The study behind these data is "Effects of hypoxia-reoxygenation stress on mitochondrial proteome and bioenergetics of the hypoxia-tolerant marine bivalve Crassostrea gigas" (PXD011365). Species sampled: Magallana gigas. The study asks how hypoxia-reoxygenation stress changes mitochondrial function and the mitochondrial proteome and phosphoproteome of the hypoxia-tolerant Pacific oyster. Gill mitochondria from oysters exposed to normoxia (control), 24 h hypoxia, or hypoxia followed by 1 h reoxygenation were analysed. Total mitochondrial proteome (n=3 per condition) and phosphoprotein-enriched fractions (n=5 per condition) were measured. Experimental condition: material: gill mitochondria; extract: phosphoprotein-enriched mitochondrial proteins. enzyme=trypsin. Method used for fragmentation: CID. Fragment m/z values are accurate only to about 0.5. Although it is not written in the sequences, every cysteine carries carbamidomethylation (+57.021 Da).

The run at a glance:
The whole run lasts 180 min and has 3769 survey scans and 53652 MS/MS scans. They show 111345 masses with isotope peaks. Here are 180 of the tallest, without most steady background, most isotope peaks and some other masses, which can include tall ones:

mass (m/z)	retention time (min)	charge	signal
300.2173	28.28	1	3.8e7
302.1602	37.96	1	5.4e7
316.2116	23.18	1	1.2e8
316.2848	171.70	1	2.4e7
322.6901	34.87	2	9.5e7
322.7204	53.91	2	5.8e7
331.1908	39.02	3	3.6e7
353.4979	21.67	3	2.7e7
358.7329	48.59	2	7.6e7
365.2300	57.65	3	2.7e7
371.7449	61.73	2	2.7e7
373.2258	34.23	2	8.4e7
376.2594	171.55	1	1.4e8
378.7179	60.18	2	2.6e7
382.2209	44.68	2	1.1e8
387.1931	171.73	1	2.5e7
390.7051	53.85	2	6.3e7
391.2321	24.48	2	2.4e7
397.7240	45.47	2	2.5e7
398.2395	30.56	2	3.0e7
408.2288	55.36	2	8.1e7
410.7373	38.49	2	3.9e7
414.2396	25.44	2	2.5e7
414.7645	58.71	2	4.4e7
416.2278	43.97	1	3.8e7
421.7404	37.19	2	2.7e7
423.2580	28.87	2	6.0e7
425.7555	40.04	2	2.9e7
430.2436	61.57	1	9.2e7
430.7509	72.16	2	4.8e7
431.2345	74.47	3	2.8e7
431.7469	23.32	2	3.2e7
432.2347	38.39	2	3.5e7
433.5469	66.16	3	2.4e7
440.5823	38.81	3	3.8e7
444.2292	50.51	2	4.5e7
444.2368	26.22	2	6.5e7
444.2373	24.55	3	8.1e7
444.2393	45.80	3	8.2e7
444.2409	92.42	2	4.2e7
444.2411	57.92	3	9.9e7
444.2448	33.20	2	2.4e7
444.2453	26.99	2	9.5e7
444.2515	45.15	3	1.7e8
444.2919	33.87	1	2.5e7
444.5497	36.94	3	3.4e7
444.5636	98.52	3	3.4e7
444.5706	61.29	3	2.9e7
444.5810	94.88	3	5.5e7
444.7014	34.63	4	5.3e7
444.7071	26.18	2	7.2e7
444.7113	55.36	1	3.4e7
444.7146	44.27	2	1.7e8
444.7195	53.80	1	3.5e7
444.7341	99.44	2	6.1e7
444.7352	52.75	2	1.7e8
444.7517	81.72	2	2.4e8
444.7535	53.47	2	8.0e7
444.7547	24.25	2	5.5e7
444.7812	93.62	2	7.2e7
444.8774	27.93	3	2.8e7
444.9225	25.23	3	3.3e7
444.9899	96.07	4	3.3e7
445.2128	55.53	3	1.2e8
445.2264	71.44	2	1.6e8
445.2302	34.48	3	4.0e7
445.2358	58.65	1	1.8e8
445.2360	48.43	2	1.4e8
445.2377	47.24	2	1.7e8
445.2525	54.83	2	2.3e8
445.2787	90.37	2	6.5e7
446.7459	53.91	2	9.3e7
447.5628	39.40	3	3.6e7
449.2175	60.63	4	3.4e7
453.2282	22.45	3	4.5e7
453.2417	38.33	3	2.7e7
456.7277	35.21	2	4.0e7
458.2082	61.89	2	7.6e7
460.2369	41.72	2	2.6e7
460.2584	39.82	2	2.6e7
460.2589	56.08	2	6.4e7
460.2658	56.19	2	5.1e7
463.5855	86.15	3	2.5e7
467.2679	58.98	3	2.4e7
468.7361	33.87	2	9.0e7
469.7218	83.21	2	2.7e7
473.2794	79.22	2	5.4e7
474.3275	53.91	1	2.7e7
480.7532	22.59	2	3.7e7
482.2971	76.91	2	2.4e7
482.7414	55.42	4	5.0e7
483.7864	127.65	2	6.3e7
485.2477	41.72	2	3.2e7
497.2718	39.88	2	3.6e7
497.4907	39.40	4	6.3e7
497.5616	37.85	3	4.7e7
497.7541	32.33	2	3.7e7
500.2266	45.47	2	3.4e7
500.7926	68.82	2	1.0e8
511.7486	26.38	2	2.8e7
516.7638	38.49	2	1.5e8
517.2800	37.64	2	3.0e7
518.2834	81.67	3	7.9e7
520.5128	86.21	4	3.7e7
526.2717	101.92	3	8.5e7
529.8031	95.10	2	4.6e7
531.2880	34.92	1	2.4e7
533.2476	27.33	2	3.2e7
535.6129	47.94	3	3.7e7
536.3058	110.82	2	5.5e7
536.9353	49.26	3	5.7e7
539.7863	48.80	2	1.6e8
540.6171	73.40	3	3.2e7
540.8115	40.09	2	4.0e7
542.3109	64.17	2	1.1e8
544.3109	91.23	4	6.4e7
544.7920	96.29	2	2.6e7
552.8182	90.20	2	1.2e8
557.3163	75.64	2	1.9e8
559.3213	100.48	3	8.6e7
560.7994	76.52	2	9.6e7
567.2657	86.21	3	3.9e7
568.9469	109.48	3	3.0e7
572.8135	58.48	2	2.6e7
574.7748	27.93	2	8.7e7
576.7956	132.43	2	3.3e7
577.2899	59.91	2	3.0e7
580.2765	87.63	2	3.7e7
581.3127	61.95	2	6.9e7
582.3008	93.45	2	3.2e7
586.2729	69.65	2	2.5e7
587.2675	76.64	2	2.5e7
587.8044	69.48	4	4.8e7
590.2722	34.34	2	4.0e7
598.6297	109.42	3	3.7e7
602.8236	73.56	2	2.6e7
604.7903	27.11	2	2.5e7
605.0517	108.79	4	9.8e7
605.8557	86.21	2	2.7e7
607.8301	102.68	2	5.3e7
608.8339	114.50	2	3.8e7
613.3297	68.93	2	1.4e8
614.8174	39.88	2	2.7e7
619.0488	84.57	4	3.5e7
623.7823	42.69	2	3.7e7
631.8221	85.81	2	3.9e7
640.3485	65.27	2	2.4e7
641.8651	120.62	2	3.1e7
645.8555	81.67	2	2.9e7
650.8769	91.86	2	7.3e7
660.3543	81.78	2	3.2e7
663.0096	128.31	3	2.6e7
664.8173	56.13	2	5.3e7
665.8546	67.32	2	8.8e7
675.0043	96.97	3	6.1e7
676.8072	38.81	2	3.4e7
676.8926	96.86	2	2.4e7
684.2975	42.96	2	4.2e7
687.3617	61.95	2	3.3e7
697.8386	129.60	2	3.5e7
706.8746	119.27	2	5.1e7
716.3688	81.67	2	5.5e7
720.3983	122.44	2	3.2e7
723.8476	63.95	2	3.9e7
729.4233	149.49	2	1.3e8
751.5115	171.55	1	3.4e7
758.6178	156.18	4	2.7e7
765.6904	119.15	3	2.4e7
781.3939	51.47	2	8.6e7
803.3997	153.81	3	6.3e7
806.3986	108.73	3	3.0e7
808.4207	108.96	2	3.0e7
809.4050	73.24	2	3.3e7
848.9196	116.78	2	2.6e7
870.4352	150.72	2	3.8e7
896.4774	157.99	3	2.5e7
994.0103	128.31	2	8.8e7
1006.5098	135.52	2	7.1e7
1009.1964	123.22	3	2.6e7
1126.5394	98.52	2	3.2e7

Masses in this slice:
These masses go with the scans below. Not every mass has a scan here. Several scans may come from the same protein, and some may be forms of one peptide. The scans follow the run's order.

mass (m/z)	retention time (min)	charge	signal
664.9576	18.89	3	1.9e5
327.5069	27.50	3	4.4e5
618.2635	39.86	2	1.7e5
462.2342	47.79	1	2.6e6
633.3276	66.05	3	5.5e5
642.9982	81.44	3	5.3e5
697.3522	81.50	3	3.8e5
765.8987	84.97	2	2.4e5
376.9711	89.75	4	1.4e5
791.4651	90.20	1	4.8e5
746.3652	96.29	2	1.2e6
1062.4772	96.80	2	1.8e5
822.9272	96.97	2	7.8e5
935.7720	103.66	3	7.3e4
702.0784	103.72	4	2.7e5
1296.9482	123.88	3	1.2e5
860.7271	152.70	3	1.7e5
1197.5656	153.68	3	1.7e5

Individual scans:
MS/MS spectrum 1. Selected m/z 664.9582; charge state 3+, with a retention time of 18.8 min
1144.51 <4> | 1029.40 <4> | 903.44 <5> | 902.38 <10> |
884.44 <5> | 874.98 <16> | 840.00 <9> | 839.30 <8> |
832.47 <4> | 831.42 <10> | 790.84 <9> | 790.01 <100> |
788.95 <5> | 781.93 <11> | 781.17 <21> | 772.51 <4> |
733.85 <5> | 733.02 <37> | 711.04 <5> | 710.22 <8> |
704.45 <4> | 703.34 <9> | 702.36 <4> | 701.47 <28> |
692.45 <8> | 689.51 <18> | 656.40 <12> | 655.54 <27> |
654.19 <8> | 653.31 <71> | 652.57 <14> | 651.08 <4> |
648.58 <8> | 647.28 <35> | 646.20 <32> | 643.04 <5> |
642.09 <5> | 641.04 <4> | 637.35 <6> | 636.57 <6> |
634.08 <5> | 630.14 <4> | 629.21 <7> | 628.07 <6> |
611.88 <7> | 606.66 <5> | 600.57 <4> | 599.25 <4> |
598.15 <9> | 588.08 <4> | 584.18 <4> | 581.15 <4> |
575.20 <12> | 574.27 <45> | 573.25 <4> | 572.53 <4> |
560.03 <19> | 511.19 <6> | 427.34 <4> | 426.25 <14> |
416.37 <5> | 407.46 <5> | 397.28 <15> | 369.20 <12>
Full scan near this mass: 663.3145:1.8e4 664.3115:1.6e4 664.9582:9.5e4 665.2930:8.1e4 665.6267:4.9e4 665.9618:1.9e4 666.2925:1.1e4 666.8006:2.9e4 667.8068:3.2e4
Interpreted peaks:
574.27 → y5
831.42 → y7 +QE
689.51 → y12++
733.02 → y13++ +S
790.01 → y14++ +N
839.30 → y15++ +V
560.03 → y15+++
874.98 → y16++ +A
397.28 → b4-H2O
511.19 → b5-H2O
598.15 → b6-H2O
1144.51 → b11-H2O
701.47 → b13-H2O++
646.20 → y11++ or b12++
703.34 → y6 or b7
575.20 → y5 isotope
832.47 → y7 isotope
Rank 1: EDAVNSSDKTDQEPDQSK
ID confidence: high
Source protein: Uncharacterized protein (A0A8W8MCM9, Magallana gigas)

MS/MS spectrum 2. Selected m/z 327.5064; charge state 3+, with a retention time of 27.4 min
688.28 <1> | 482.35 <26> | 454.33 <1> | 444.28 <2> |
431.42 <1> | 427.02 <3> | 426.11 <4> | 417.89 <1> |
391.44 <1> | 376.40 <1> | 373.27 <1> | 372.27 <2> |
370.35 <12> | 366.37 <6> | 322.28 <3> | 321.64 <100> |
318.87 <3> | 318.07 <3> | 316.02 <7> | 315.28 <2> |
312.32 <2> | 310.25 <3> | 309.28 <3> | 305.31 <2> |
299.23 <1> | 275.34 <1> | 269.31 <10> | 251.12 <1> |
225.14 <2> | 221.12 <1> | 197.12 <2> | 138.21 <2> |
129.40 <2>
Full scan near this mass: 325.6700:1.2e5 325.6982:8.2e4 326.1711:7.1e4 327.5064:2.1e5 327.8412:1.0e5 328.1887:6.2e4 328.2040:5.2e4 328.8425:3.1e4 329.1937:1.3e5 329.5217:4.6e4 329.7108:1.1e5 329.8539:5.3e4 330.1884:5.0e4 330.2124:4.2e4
Interpreted peaks:
138.21 → y2++ +KK
269.31 → y4++ +FD
370.35 → y6++ +SD
225.14 → b2-NH3
426.11 → b4-H2O
321.64 → precursor-H2O+++
Rank 1: QLSDFDKK
ID confidence: high
Source protein: Valacyclovir hydrolase (CGI_10026309, K1PJE1, Magallana gigas)

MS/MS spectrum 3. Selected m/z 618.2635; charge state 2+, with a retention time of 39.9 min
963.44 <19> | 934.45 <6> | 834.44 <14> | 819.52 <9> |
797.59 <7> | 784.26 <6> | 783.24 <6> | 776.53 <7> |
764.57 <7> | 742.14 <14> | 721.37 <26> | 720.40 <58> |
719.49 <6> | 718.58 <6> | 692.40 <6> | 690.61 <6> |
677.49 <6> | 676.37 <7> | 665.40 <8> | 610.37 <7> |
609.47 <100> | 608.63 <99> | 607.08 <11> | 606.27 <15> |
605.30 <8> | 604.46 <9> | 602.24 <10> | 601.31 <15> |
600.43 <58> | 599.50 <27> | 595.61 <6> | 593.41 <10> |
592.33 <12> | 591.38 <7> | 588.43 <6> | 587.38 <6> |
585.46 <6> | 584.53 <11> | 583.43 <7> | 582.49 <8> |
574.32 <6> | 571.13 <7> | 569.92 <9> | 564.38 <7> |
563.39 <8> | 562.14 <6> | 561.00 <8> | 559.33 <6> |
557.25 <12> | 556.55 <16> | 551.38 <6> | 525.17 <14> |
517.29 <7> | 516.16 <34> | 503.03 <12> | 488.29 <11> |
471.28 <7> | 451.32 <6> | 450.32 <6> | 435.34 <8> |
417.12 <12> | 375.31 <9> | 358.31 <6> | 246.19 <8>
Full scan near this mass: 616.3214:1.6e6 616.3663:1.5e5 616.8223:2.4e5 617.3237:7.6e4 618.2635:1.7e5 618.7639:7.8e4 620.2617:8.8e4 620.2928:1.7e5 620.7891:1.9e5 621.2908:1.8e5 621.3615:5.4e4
Interpreted peaks:
435.34 → y3 +CQK
720.40 → y6 +N[Deamidated]GL
819.52 → y7 +V
934.45 → y8 +D
525.17 → y9++ +D
417.12 → b4
516.16 → b5 +V
783.24 → b8-H2O
609.47 → precursor-H2O++
517.29 → b5 isotope
721.37 → y6 isotope
Rank 1: DADDVN[Deamidated]GLCQK
ID confidence: fairly high
Source protein: Valacyclovir hydrolase (CGI_10026309, K1PJE1, Magallana gigas)

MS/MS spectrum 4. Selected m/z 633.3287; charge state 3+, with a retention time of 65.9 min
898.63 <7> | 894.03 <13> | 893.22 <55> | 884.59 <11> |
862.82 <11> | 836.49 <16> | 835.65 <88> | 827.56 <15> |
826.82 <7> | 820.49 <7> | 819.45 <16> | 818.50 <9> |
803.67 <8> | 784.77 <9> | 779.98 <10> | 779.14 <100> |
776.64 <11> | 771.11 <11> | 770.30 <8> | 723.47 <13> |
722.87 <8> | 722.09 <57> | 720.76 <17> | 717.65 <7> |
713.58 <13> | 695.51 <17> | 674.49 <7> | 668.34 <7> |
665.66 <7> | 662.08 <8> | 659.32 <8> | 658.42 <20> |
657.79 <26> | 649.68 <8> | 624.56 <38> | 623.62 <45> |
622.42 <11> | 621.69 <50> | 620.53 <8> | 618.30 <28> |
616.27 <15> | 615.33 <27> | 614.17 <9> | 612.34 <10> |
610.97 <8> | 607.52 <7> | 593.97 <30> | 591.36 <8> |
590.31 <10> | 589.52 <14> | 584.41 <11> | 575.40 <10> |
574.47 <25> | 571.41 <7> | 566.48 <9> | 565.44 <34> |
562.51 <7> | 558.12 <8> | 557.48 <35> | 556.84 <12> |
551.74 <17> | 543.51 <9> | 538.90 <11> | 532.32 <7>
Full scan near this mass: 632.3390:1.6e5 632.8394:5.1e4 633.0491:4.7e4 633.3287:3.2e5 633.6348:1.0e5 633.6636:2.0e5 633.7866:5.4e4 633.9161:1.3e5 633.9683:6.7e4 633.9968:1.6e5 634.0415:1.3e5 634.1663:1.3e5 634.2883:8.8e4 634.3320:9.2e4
Interpreted peaks:
657.79 → y12++
722.09 → y13++ +Q
779.14 → y14++ +N
835.65 → y15++ +I
557.48 → y15+++
893.22 → y16++ +D
621.69 → b12++
584.41 → b5 or b11-H2O++
Rank 1: IDINQQSEVTGGPLRDR
ID confidence: fairly high
Source protein: carbonic anhydrase (CGI_10009060, K1RCM3, Magallana gigas)

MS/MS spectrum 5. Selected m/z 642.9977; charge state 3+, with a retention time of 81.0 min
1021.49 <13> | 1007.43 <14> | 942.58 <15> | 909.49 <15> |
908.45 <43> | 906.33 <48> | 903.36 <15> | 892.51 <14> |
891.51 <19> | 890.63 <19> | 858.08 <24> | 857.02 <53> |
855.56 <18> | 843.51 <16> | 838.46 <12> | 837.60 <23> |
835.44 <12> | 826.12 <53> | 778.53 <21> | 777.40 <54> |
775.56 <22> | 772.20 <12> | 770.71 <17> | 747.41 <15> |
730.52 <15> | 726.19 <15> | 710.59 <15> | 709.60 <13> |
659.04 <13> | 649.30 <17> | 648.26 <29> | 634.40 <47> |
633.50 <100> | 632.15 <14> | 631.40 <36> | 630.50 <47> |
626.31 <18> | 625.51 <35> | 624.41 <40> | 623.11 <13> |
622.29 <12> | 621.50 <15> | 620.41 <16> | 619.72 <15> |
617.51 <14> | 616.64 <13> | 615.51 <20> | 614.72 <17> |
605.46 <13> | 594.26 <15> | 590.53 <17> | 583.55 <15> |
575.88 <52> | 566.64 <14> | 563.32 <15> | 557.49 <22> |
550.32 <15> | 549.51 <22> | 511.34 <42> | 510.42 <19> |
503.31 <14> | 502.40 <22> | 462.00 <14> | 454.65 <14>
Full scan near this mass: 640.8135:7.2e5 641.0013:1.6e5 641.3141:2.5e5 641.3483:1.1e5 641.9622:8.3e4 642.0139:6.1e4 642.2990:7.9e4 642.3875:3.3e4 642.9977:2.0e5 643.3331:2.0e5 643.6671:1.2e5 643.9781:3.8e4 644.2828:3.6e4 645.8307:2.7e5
Interpreted peaks:
648.26 → y6
777.40 → y7 +E
906.33 → y8 +E
510.42 → y9++ +L
908.45 → b9
454.65 → b9++
1021.49 → b10 +L
511.34 → b10++
575.88 → b11++ +E
855.56 → b16++
778.53 → y7 isotope
909.49 → b9 isotope
Rank 1: LVEAHTSVALEEPFDAAK
ID confidence: high
Source protein: carbonic anhydrase (CGI_10009060, K1RCM3, Magallana gigas)

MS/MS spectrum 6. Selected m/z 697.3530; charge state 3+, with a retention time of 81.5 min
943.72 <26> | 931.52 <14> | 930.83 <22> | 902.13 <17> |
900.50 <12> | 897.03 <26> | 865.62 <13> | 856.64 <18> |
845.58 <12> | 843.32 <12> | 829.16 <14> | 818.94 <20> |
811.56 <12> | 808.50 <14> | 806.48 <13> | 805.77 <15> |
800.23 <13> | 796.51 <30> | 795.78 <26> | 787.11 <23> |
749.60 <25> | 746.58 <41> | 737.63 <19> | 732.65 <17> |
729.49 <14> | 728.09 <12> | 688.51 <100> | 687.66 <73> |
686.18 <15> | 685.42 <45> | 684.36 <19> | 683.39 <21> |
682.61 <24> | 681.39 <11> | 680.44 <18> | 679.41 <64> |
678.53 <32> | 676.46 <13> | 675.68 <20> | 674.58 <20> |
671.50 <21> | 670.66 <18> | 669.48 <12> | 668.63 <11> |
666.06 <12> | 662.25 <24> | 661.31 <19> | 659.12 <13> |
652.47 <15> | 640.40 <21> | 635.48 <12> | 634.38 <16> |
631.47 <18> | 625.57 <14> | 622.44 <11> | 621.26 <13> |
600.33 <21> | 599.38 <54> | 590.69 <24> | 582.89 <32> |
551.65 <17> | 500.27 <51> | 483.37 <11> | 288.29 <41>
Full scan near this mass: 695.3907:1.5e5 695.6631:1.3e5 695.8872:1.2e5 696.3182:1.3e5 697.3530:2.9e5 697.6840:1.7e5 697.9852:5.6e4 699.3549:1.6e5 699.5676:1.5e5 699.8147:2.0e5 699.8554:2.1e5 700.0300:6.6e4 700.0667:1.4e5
Interpreted peaks:
288.29 → y2 +LR
500.27 → y4 +PD
599.38 → y5 +V
811.56 → y7 +IV
749.60 → y13++
856.64 → y15++ +TL
943.72 → y17++ +SS
678.53 → y18+++ +M[Oxidation]
746.58 → b14++
902.13 → b17++ +VPD
640.40 → b12++ or y11-H2O++
600.33 → y5 isotope
Rank 1: GM[Oxidation]SSTLAEKEDNIVVPDLR
ID confidence: high
Source protein: NAD(P)H oxidase (H2O2-forming) (A0A8W8I9Z0, Magallana gigas)

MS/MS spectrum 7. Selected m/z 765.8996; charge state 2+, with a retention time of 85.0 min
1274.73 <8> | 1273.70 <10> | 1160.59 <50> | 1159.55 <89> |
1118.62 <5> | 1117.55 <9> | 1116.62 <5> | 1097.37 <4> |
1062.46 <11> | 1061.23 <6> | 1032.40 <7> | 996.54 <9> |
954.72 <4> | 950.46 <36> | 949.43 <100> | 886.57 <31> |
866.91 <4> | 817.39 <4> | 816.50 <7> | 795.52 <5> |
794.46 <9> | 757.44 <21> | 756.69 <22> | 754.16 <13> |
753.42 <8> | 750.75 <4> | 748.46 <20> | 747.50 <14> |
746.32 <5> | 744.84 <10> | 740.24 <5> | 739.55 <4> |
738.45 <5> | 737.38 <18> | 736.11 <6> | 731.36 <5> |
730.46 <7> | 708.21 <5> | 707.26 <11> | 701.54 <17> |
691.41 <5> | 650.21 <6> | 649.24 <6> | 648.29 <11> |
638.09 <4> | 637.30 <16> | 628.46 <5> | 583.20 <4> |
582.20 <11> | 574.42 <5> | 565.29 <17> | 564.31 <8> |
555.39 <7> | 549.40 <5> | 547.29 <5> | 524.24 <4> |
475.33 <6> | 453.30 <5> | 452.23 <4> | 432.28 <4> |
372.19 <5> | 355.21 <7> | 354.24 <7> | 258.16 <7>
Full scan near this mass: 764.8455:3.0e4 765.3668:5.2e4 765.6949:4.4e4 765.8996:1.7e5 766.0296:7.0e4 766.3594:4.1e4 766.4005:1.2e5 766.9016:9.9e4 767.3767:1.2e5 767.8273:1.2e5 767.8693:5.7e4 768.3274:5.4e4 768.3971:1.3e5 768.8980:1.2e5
Interpreted peaks:
574.42 → y5
737.38 → y6 +Y
949.43 → y8 +PD
475.33 → y8++
1062.46 → y9 +L
1159.55 → y10 +P
1273.70 → y11 +N
637.30 → y11++
701.54 → y12++ +K
258.16 → b2 +[Acetyl]-SK
372.19 → b3 +N
582.20 → b5 +PL
794.46 → b7 +PD
354.24 → b3-H2O
452.23 → b4-NH3
564.31 → b5-H2O
565.29 → b5-NH3
756.69 → precursor-H2O++
583.20 → b5 isotope
738.45 → y6 isotope
795.52 → b7 isotope
950.46 → y8 isotope
1160.59 → y10 isotope
1274.73 → y11 isotope
Rank 1: [Acetyl]-SKNPLPDYSQLAR
ID confidence: high
Source protein: SH2 domain-containing protein (A0A8W8IUE0, Magallana gigas)

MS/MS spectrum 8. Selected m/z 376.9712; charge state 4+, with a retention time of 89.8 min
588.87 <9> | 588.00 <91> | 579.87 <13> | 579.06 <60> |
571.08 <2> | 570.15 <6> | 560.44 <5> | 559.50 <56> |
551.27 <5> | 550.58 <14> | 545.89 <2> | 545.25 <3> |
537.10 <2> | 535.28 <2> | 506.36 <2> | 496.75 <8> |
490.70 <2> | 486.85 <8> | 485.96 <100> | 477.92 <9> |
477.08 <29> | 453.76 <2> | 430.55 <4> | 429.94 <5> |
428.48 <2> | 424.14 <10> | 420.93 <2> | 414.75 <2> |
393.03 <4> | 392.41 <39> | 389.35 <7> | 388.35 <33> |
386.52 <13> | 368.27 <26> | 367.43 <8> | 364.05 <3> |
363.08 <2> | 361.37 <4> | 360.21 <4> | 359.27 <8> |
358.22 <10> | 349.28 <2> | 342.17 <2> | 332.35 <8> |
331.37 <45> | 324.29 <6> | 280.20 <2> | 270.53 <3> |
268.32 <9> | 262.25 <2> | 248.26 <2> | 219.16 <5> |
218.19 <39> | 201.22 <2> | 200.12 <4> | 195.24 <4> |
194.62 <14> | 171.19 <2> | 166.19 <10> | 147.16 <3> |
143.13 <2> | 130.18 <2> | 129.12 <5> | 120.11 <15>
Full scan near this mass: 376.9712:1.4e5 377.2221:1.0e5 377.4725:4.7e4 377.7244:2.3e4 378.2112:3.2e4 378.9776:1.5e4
Interpreted peaks:
147.16 → y1 +K
218.19 → y2 +A
331.37 → y3 +L
166.19 → y3++
388.35 → y4 +G
194.62 → y4++
535.28 → y5 +F
268.32 → y5++
428.48 → b7++
485.96 → b8++ +D
559.50 → b9++ +F
588.00 → b10++ +G
392.41 → b10+++
477.08 → b8-H2O++
550.58 → b9-H2O++
579.06 → b10-H2O++
120.11 → imm(F)
389.35 → y4 isotope
Rank 1: QHIIHIIDFGLAK
ID confidence: high
Source protein: non-specific serine/threonine protein kinase (A0A8W8HLG3, Magallana gigas)

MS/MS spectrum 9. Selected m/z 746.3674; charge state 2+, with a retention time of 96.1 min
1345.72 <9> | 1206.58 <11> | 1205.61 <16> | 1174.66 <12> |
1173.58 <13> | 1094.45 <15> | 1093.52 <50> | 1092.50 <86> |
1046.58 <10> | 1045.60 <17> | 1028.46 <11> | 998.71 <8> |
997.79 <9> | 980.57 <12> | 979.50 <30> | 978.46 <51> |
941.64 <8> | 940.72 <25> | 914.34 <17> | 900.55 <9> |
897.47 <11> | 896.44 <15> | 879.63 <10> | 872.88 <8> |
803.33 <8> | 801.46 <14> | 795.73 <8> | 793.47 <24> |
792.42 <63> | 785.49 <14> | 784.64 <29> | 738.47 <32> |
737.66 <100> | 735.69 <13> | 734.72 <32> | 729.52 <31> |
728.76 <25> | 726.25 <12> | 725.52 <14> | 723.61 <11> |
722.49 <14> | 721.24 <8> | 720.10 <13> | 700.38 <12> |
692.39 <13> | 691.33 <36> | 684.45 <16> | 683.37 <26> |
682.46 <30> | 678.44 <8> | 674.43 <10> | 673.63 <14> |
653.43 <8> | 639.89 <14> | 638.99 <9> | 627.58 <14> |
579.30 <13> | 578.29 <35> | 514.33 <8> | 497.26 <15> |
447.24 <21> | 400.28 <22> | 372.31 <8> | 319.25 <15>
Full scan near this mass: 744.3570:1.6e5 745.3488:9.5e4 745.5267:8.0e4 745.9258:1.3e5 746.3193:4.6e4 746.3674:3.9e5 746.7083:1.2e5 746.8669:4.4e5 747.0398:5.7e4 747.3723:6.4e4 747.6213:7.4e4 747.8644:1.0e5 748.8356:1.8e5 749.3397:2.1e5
Interpreted peaks:
319.25 → y3 +GDK
447.24 → y4 +Q
578.29 → y5 +M
691.33 → y6 +L
792.42 → y7 +T
978.46 → y8 +W
1092.50 → y9 +N
1205.61 → y10 +I
638.99 → y11++ +A
682.46 → y12++ +S
400.28 → b5
514.33 → b6 +N
700.38 → b7 +W
801.46 → b8 +T
914.34 → b9 +L
1045.60 → b10 +M
1173.58 → b11 +Q
497.26 → b6-NH3
896.44 → b9-H2O
1028.46 → b10-NH3
372.31 → a5
1345.72 → b13 or y12-H2O
737.66 → precursor-H2O++
579.30 → y5 isotope
692.39 → y6 isotope
793.47 → y7 isotope
979.50 → y8 isotope
1046.58 → b10 isotope
1093.52 → y9 isotope
1174.66 → b11 isotope
1206.58 → y10 isotope
Rank 1: GASAINWTLMQGDK
ID confidence: high
Source protein: 10-formyltetrahydrofolate dehydrogenase (A0A8W8LWV5, Magallana gigas)

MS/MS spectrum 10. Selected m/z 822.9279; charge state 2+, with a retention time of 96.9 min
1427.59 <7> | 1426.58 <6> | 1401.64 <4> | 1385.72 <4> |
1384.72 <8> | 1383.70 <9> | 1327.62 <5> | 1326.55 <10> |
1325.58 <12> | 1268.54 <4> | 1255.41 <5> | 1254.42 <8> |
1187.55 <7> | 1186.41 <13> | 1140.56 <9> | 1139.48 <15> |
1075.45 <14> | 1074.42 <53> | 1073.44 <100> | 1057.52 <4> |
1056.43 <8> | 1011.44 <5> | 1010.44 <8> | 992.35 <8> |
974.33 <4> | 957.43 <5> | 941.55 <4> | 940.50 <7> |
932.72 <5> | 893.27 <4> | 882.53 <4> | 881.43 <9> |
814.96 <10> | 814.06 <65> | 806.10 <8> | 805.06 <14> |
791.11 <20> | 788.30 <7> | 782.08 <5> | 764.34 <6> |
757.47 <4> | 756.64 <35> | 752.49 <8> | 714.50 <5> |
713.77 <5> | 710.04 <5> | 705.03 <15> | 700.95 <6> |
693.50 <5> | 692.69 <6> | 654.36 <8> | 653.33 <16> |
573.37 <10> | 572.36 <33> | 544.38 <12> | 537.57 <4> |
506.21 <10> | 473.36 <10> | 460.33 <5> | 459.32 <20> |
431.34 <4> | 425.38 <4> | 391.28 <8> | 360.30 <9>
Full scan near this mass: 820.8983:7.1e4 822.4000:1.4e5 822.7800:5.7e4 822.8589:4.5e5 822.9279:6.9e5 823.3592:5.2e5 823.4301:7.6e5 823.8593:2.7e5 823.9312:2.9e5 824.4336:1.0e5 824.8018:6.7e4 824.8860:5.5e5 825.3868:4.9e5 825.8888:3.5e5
Interpreted peaks:
1073.44 → y9
1186.41 → y10 +I
1384.72 → y12 +VV
360.30 → b3 +LFV
459.32 → b4 +V
572.36 → b5 +I
1383.70 → b12
756.64 → b13++ +Q
1268.54 → y11-NH3
431.34 → a4
544.38 → a5
1056.43 → y9-NH3 or b9
814.06 → precursor-H2O++
460.33 → b4 isotope
573.37 → b5 isotope
1074.42 → y9 isotope
1187.55 → y10 isotope
1385.72 → y12 isotope
Rank 1: LFVVIPEEEKQAQD
ID confidence: high
Source protein: Large neutral amino acids transporter small subunit 2 (CGI_10026750, K1RCM5, Magallana gigas)

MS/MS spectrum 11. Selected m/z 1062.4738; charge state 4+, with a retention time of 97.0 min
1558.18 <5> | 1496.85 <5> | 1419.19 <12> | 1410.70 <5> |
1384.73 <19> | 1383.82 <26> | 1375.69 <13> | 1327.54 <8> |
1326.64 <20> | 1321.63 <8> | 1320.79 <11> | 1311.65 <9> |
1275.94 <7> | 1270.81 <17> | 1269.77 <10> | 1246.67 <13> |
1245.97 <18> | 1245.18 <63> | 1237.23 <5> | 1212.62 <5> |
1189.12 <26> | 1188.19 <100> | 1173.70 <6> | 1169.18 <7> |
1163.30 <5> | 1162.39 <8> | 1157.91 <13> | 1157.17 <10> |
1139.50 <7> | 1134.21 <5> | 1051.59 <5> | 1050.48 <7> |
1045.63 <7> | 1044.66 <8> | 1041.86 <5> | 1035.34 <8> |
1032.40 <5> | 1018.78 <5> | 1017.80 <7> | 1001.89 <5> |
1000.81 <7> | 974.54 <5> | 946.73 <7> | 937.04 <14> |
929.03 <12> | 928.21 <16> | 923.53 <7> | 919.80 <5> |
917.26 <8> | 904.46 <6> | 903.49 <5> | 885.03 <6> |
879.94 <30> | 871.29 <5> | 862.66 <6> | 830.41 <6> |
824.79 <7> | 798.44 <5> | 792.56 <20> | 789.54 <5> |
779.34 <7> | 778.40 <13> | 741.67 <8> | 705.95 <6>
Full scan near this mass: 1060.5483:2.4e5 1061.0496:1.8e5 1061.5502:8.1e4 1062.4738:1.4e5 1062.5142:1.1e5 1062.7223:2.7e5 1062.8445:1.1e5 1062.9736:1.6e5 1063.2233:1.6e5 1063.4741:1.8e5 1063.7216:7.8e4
Interpreted peaks:
903.49 → y9
1139.50 → y21++
1188.19 → y22++ +P
792.56 → y22+++
1245.18 → y23++ +N
1326.64 → y24++ +Y
1383.82 → y25++ +N
1419.19 → y26++ +A
1558.18 → y28++ +DY
778.40 → b7
879.94 → b15++
937.04 → b16++ +N
779.34 → b7 isotope
Rank 1: GHVEPEEPQEDYANYNPDQNEEESSVNKN[Deamidated]GLSIADSLK
ID confidence: medium
Alternative assignments: GHVEPEEPQEDYANYNPDQN[Deamidated]EEESSVNKNGLSIADSLK (very low); GHVEPEEPQEDYANYNPDQNEEESSVN[Deamidated]KNGLSIADSLK (very low)
Source protein: SH2 domain-containing protein (A0A8W8IUE0, Magallana gigas)

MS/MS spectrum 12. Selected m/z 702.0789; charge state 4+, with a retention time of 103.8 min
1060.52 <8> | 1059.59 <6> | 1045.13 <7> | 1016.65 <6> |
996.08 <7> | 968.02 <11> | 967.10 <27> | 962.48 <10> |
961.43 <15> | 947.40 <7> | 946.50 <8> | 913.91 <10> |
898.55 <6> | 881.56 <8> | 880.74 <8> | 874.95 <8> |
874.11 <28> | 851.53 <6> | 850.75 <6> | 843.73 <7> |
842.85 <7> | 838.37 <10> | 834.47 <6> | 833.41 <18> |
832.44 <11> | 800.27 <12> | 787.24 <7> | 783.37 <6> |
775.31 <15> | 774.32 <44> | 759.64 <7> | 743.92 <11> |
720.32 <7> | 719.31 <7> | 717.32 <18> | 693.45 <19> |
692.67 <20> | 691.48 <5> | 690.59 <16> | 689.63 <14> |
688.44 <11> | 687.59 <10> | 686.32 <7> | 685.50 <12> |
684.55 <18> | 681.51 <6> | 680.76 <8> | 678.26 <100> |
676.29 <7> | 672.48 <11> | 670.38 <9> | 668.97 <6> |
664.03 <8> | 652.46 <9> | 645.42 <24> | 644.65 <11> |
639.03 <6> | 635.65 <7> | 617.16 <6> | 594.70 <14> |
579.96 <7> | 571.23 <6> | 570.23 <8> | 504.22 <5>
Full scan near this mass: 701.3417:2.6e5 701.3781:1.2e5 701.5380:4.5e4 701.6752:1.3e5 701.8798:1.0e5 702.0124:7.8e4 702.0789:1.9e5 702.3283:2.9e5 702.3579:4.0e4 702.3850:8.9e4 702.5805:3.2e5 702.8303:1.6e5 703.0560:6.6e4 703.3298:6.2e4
Interpreted peaks:
717.32 → y6
774.32 → y7 +G
1059.59 → y9 +WV
838.37 → y15++
874.11 → b16++
967.10 → b17++ +W
678.26 → b18+++ +V
1045.13 → b19++ +G
775.31 → y7 isotope
Rank 1: SPHRPNDDPNVFAAVEWVGPNSDER
ID confidence: fairly high
Source protein: NAD(P)H oxidase (H2O2-forming) (A0A8W8I9Z0, Magallana gigas)

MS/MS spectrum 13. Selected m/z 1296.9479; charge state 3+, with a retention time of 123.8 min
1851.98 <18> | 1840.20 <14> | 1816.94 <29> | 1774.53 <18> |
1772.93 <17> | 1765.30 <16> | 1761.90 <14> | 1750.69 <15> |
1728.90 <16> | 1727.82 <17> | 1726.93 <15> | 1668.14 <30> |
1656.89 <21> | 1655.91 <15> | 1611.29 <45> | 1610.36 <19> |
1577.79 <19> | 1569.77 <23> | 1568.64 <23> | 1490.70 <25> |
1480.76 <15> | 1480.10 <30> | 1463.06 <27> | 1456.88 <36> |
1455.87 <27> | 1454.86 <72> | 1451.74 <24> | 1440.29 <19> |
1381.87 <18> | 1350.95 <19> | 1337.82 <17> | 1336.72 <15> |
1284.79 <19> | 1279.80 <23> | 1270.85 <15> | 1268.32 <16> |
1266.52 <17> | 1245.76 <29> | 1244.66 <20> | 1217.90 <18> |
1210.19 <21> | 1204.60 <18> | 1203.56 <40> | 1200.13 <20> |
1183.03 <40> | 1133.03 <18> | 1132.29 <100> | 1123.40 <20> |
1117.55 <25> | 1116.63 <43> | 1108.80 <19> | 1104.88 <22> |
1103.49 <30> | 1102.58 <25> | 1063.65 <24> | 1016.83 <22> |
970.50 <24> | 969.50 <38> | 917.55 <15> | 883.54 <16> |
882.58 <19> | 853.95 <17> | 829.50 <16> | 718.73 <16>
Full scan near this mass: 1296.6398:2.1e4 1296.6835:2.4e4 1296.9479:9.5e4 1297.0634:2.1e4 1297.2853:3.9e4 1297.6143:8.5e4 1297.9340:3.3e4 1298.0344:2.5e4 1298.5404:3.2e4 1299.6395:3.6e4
Interpreted peaks:
882.58 → y8
969.50 → y9 +S
1116.63 → y10 +F
1244.66 → y11 +Q
1454.86 → y13 +PL
1568.64 → y14 +N
1655.91 → y15 +S
1726.93 → y16 +A
1268.32 → y22++
1381.87 → y24++ +KV
1610.36 → y28++
1668.14 → y29++ +D
1772.93 → y31++ +PI
1217.90 → b21++
1266.52 → b22++ +P
1336.72 → b12-NH3
970.50 → y9 isotope
1117.55 → y10 isotope
1455.87 → y13 isotope
1569.77 → y14 isotope
1727.82 → y16 isotope
Rank 1: QQSPIDIQTDKVCYDQELASNPLQFSYGVCQGAK isolated at M+1
ID confidence: medium
Source protein: carbonic anhydrase (CGI_10009060, K1RCM3, Magallana gigas), if the peptide is right

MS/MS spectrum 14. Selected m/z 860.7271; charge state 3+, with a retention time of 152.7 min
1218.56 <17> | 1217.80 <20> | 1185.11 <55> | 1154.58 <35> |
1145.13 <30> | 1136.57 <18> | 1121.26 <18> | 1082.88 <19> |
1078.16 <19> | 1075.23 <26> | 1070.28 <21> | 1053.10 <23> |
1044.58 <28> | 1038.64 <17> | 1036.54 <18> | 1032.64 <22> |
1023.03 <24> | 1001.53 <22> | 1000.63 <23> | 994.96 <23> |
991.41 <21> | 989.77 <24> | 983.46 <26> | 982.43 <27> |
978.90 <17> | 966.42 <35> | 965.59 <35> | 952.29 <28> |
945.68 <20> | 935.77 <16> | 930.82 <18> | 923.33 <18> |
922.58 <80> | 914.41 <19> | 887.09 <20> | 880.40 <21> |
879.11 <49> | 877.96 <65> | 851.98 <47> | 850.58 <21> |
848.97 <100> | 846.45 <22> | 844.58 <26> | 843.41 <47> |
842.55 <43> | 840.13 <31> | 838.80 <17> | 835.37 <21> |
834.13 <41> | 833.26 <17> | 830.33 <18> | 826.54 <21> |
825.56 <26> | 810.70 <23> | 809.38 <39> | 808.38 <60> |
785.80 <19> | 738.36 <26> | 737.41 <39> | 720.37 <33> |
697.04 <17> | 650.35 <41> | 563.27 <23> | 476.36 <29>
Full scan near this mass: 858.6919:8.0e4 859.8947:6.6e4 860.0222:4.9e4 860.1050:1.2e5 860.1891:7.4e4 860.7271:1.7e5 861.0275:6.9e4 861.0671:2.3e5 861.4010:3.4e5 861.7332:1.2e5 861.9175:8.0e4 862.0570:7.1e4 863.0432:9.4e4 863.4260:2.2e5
Interpreted peaks: none
Rank 1: unidentified

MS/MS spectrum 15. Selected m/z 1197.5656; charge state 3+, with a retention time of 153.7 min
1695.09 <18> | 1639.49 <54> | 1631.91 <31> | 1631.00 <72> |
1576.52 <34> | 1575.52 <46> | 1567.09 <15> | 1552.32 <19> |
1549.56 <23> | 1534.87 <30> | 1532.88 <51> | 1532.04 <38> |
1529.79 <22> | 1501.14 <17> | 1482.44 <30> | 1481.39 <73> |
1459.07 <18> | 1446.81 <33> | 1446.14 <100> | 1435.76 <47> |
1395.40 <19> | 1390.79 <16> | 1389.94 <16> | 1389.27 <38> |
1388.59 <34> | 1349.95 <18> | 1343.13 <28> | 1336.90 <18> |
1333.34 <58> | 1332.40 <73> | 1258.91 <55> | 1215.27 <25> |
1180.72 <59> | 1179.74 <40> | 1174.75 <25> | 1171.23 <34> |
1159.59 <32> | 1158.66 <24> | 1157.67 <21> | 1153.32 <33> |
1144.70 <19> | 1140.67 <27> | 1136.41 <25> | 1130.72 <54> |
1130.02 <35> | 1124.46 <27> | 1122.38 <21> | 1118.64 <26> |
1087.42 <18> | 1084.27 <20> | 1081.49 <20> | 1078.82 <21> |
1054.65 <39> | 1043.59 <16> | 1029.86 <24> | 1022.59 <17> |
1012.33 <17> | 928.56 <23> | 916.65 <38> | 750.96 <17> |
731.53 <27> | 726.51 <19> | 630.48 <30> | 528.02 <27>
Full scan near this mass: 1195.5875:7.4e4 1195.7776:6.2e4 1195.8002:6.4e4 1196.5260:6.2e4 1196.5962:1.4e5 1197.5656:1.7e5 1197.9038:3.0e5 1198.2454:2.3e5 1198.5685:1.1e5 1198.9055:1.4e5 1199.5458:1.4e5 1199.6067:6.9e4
Interpreted peaks:
731.53 → y6
1054.65 → y9 +PLL
528.02 → y9++
750.96 → y13++
916.65 → y16++ +SED
1029.86 → y18++ +II
1258.91 → y22++
1332.40 → y23++ +F
1388.59 → y24++ +L
1446.14 → y25++ +N
1532.04 → y27++ +TA
1575.52 → y28++ +S
1639.49 → y29++ +Q
1159.59 → y31+++ +AQ
928.56 → b9
1529.79 → b28++
630.48 → y5 or b6
1481.39 → y26++ or b27++
Rank 1: NAQQSTANLFDDLDIISEDTESEPLLTPDDKR
ID confidence: fairly high
Source protein: Uncharacterized protein (A0A8W8MCM9, Magallana gigas)

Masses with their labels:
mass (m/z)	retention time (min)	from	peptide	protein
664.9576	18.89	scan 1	EDAVNSSDKTDQEPDQSK	Uncharacterized protein (A0A8W8MCM9)
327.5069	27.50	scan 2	QLSDFDKK	Valacyclovir hydrolase (K1PJE1)
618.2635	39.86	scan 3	DADDVN[Deamidated]GLCQK	Valacyclovir hydrolase (K1PJE1)
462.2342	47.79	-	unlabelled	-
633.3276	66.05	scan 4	IDINQQSEVTGGPLRDR	carbonic anhydrase (K1RCM3)
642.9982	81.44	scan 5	LVEAHTSVALEEPFDAAK	carbonic anhydrase (K1RCM3)
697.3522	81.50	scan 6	GM[Oxidation]SSTLAEKEDNIVVPDLR	NAD(P)H oxidase (H2O2-forming) (A0A8W8I9Z0)
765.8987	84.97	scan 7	[Acetyl]-SKNPLPDYSQLAR	SH2 domain-containing protein (A0A8W8IUE0)
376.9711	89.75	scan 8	QHIIHIIDFGLAK	non-specific serine/threonine protein kinase (A0A8W8HLG3)
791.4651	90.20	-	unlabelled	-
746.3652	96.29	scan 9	GASAINWTLMQGDK	10-formyltetrahydrofolate dehydrogenase (A0A8W8LWV5)
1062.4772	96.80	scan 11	GHVEPEEPQEDYANYNPDQNEEESSVNKN[Deamidated]GLSIADSLK (site uncertain)	SH2 domain-containing protein (A0A8W8IUE0)
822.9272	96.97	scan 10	LFVVIPEEEKQAQD	Large neutral amino acids transporter small subunit 2 (K1RCM5)
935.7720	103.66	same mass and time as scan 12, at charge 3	SPHRPNDDPNVFAAVEWVGPNSDER	NAD(P)H oxidase (H2O2-forming) (A0A8W8I9Z0)
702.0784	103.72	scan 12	SPHRPNDDPNVFAAVEWVGPNSDER	NAD(P)H oxidase (H2O2-forming) (A0A8W8I9Z0)
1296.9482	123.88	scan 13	QQSPIDIQTDKVCYDQELASNPLQFSYGVCQGAK isolated at M+1 (uncertain)	carbonic anhydrase (K1RCM3), if the peptide is right
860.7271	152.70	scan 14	unlabelled	-
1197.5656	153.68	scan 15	NAQQSTANLFDDLDIISEDTESEPLLTPDDKR	Uncharacterized protein (A0A8W8MCM9)

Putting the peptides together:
- Scans 1 and 15: 2 peptides of Uncharacterized protein (A0A8W8MCM9, Magallana gigas). These scans cover residues 337-368 and 373-390 of its 592 residues.
- Scans 2 and 3: 2 peptides of Valacyclovir hydrolase (CGI_10026309, K1PJE1, Magallana gigas). These scans cover residues 69-76 and 106-116 of its 289 residues.
- Scans 4 and 5: 2 peptides of carbonic anhydrase (CGI_10009060, K1RCM3, Magallana gigas). These scans cover residues 134-150 and 229-246 of its 323 residues. Scan 13 may belong here too.
- Scans 6 and 12: 2 peptides of NAD(P)H oxidase (H2O2-forming) (A0A8W8I9Z0, Magallana gigas). These scans cover residues 427-445 and 682-706 of its 1573 residues.
- Scans 7 and 11: 2 peptides of SH2 domain-containing protein (A0A8W8IUE0, Magallana gigas). These scans cover residues 2-14 and 153-190 of its 662 residues.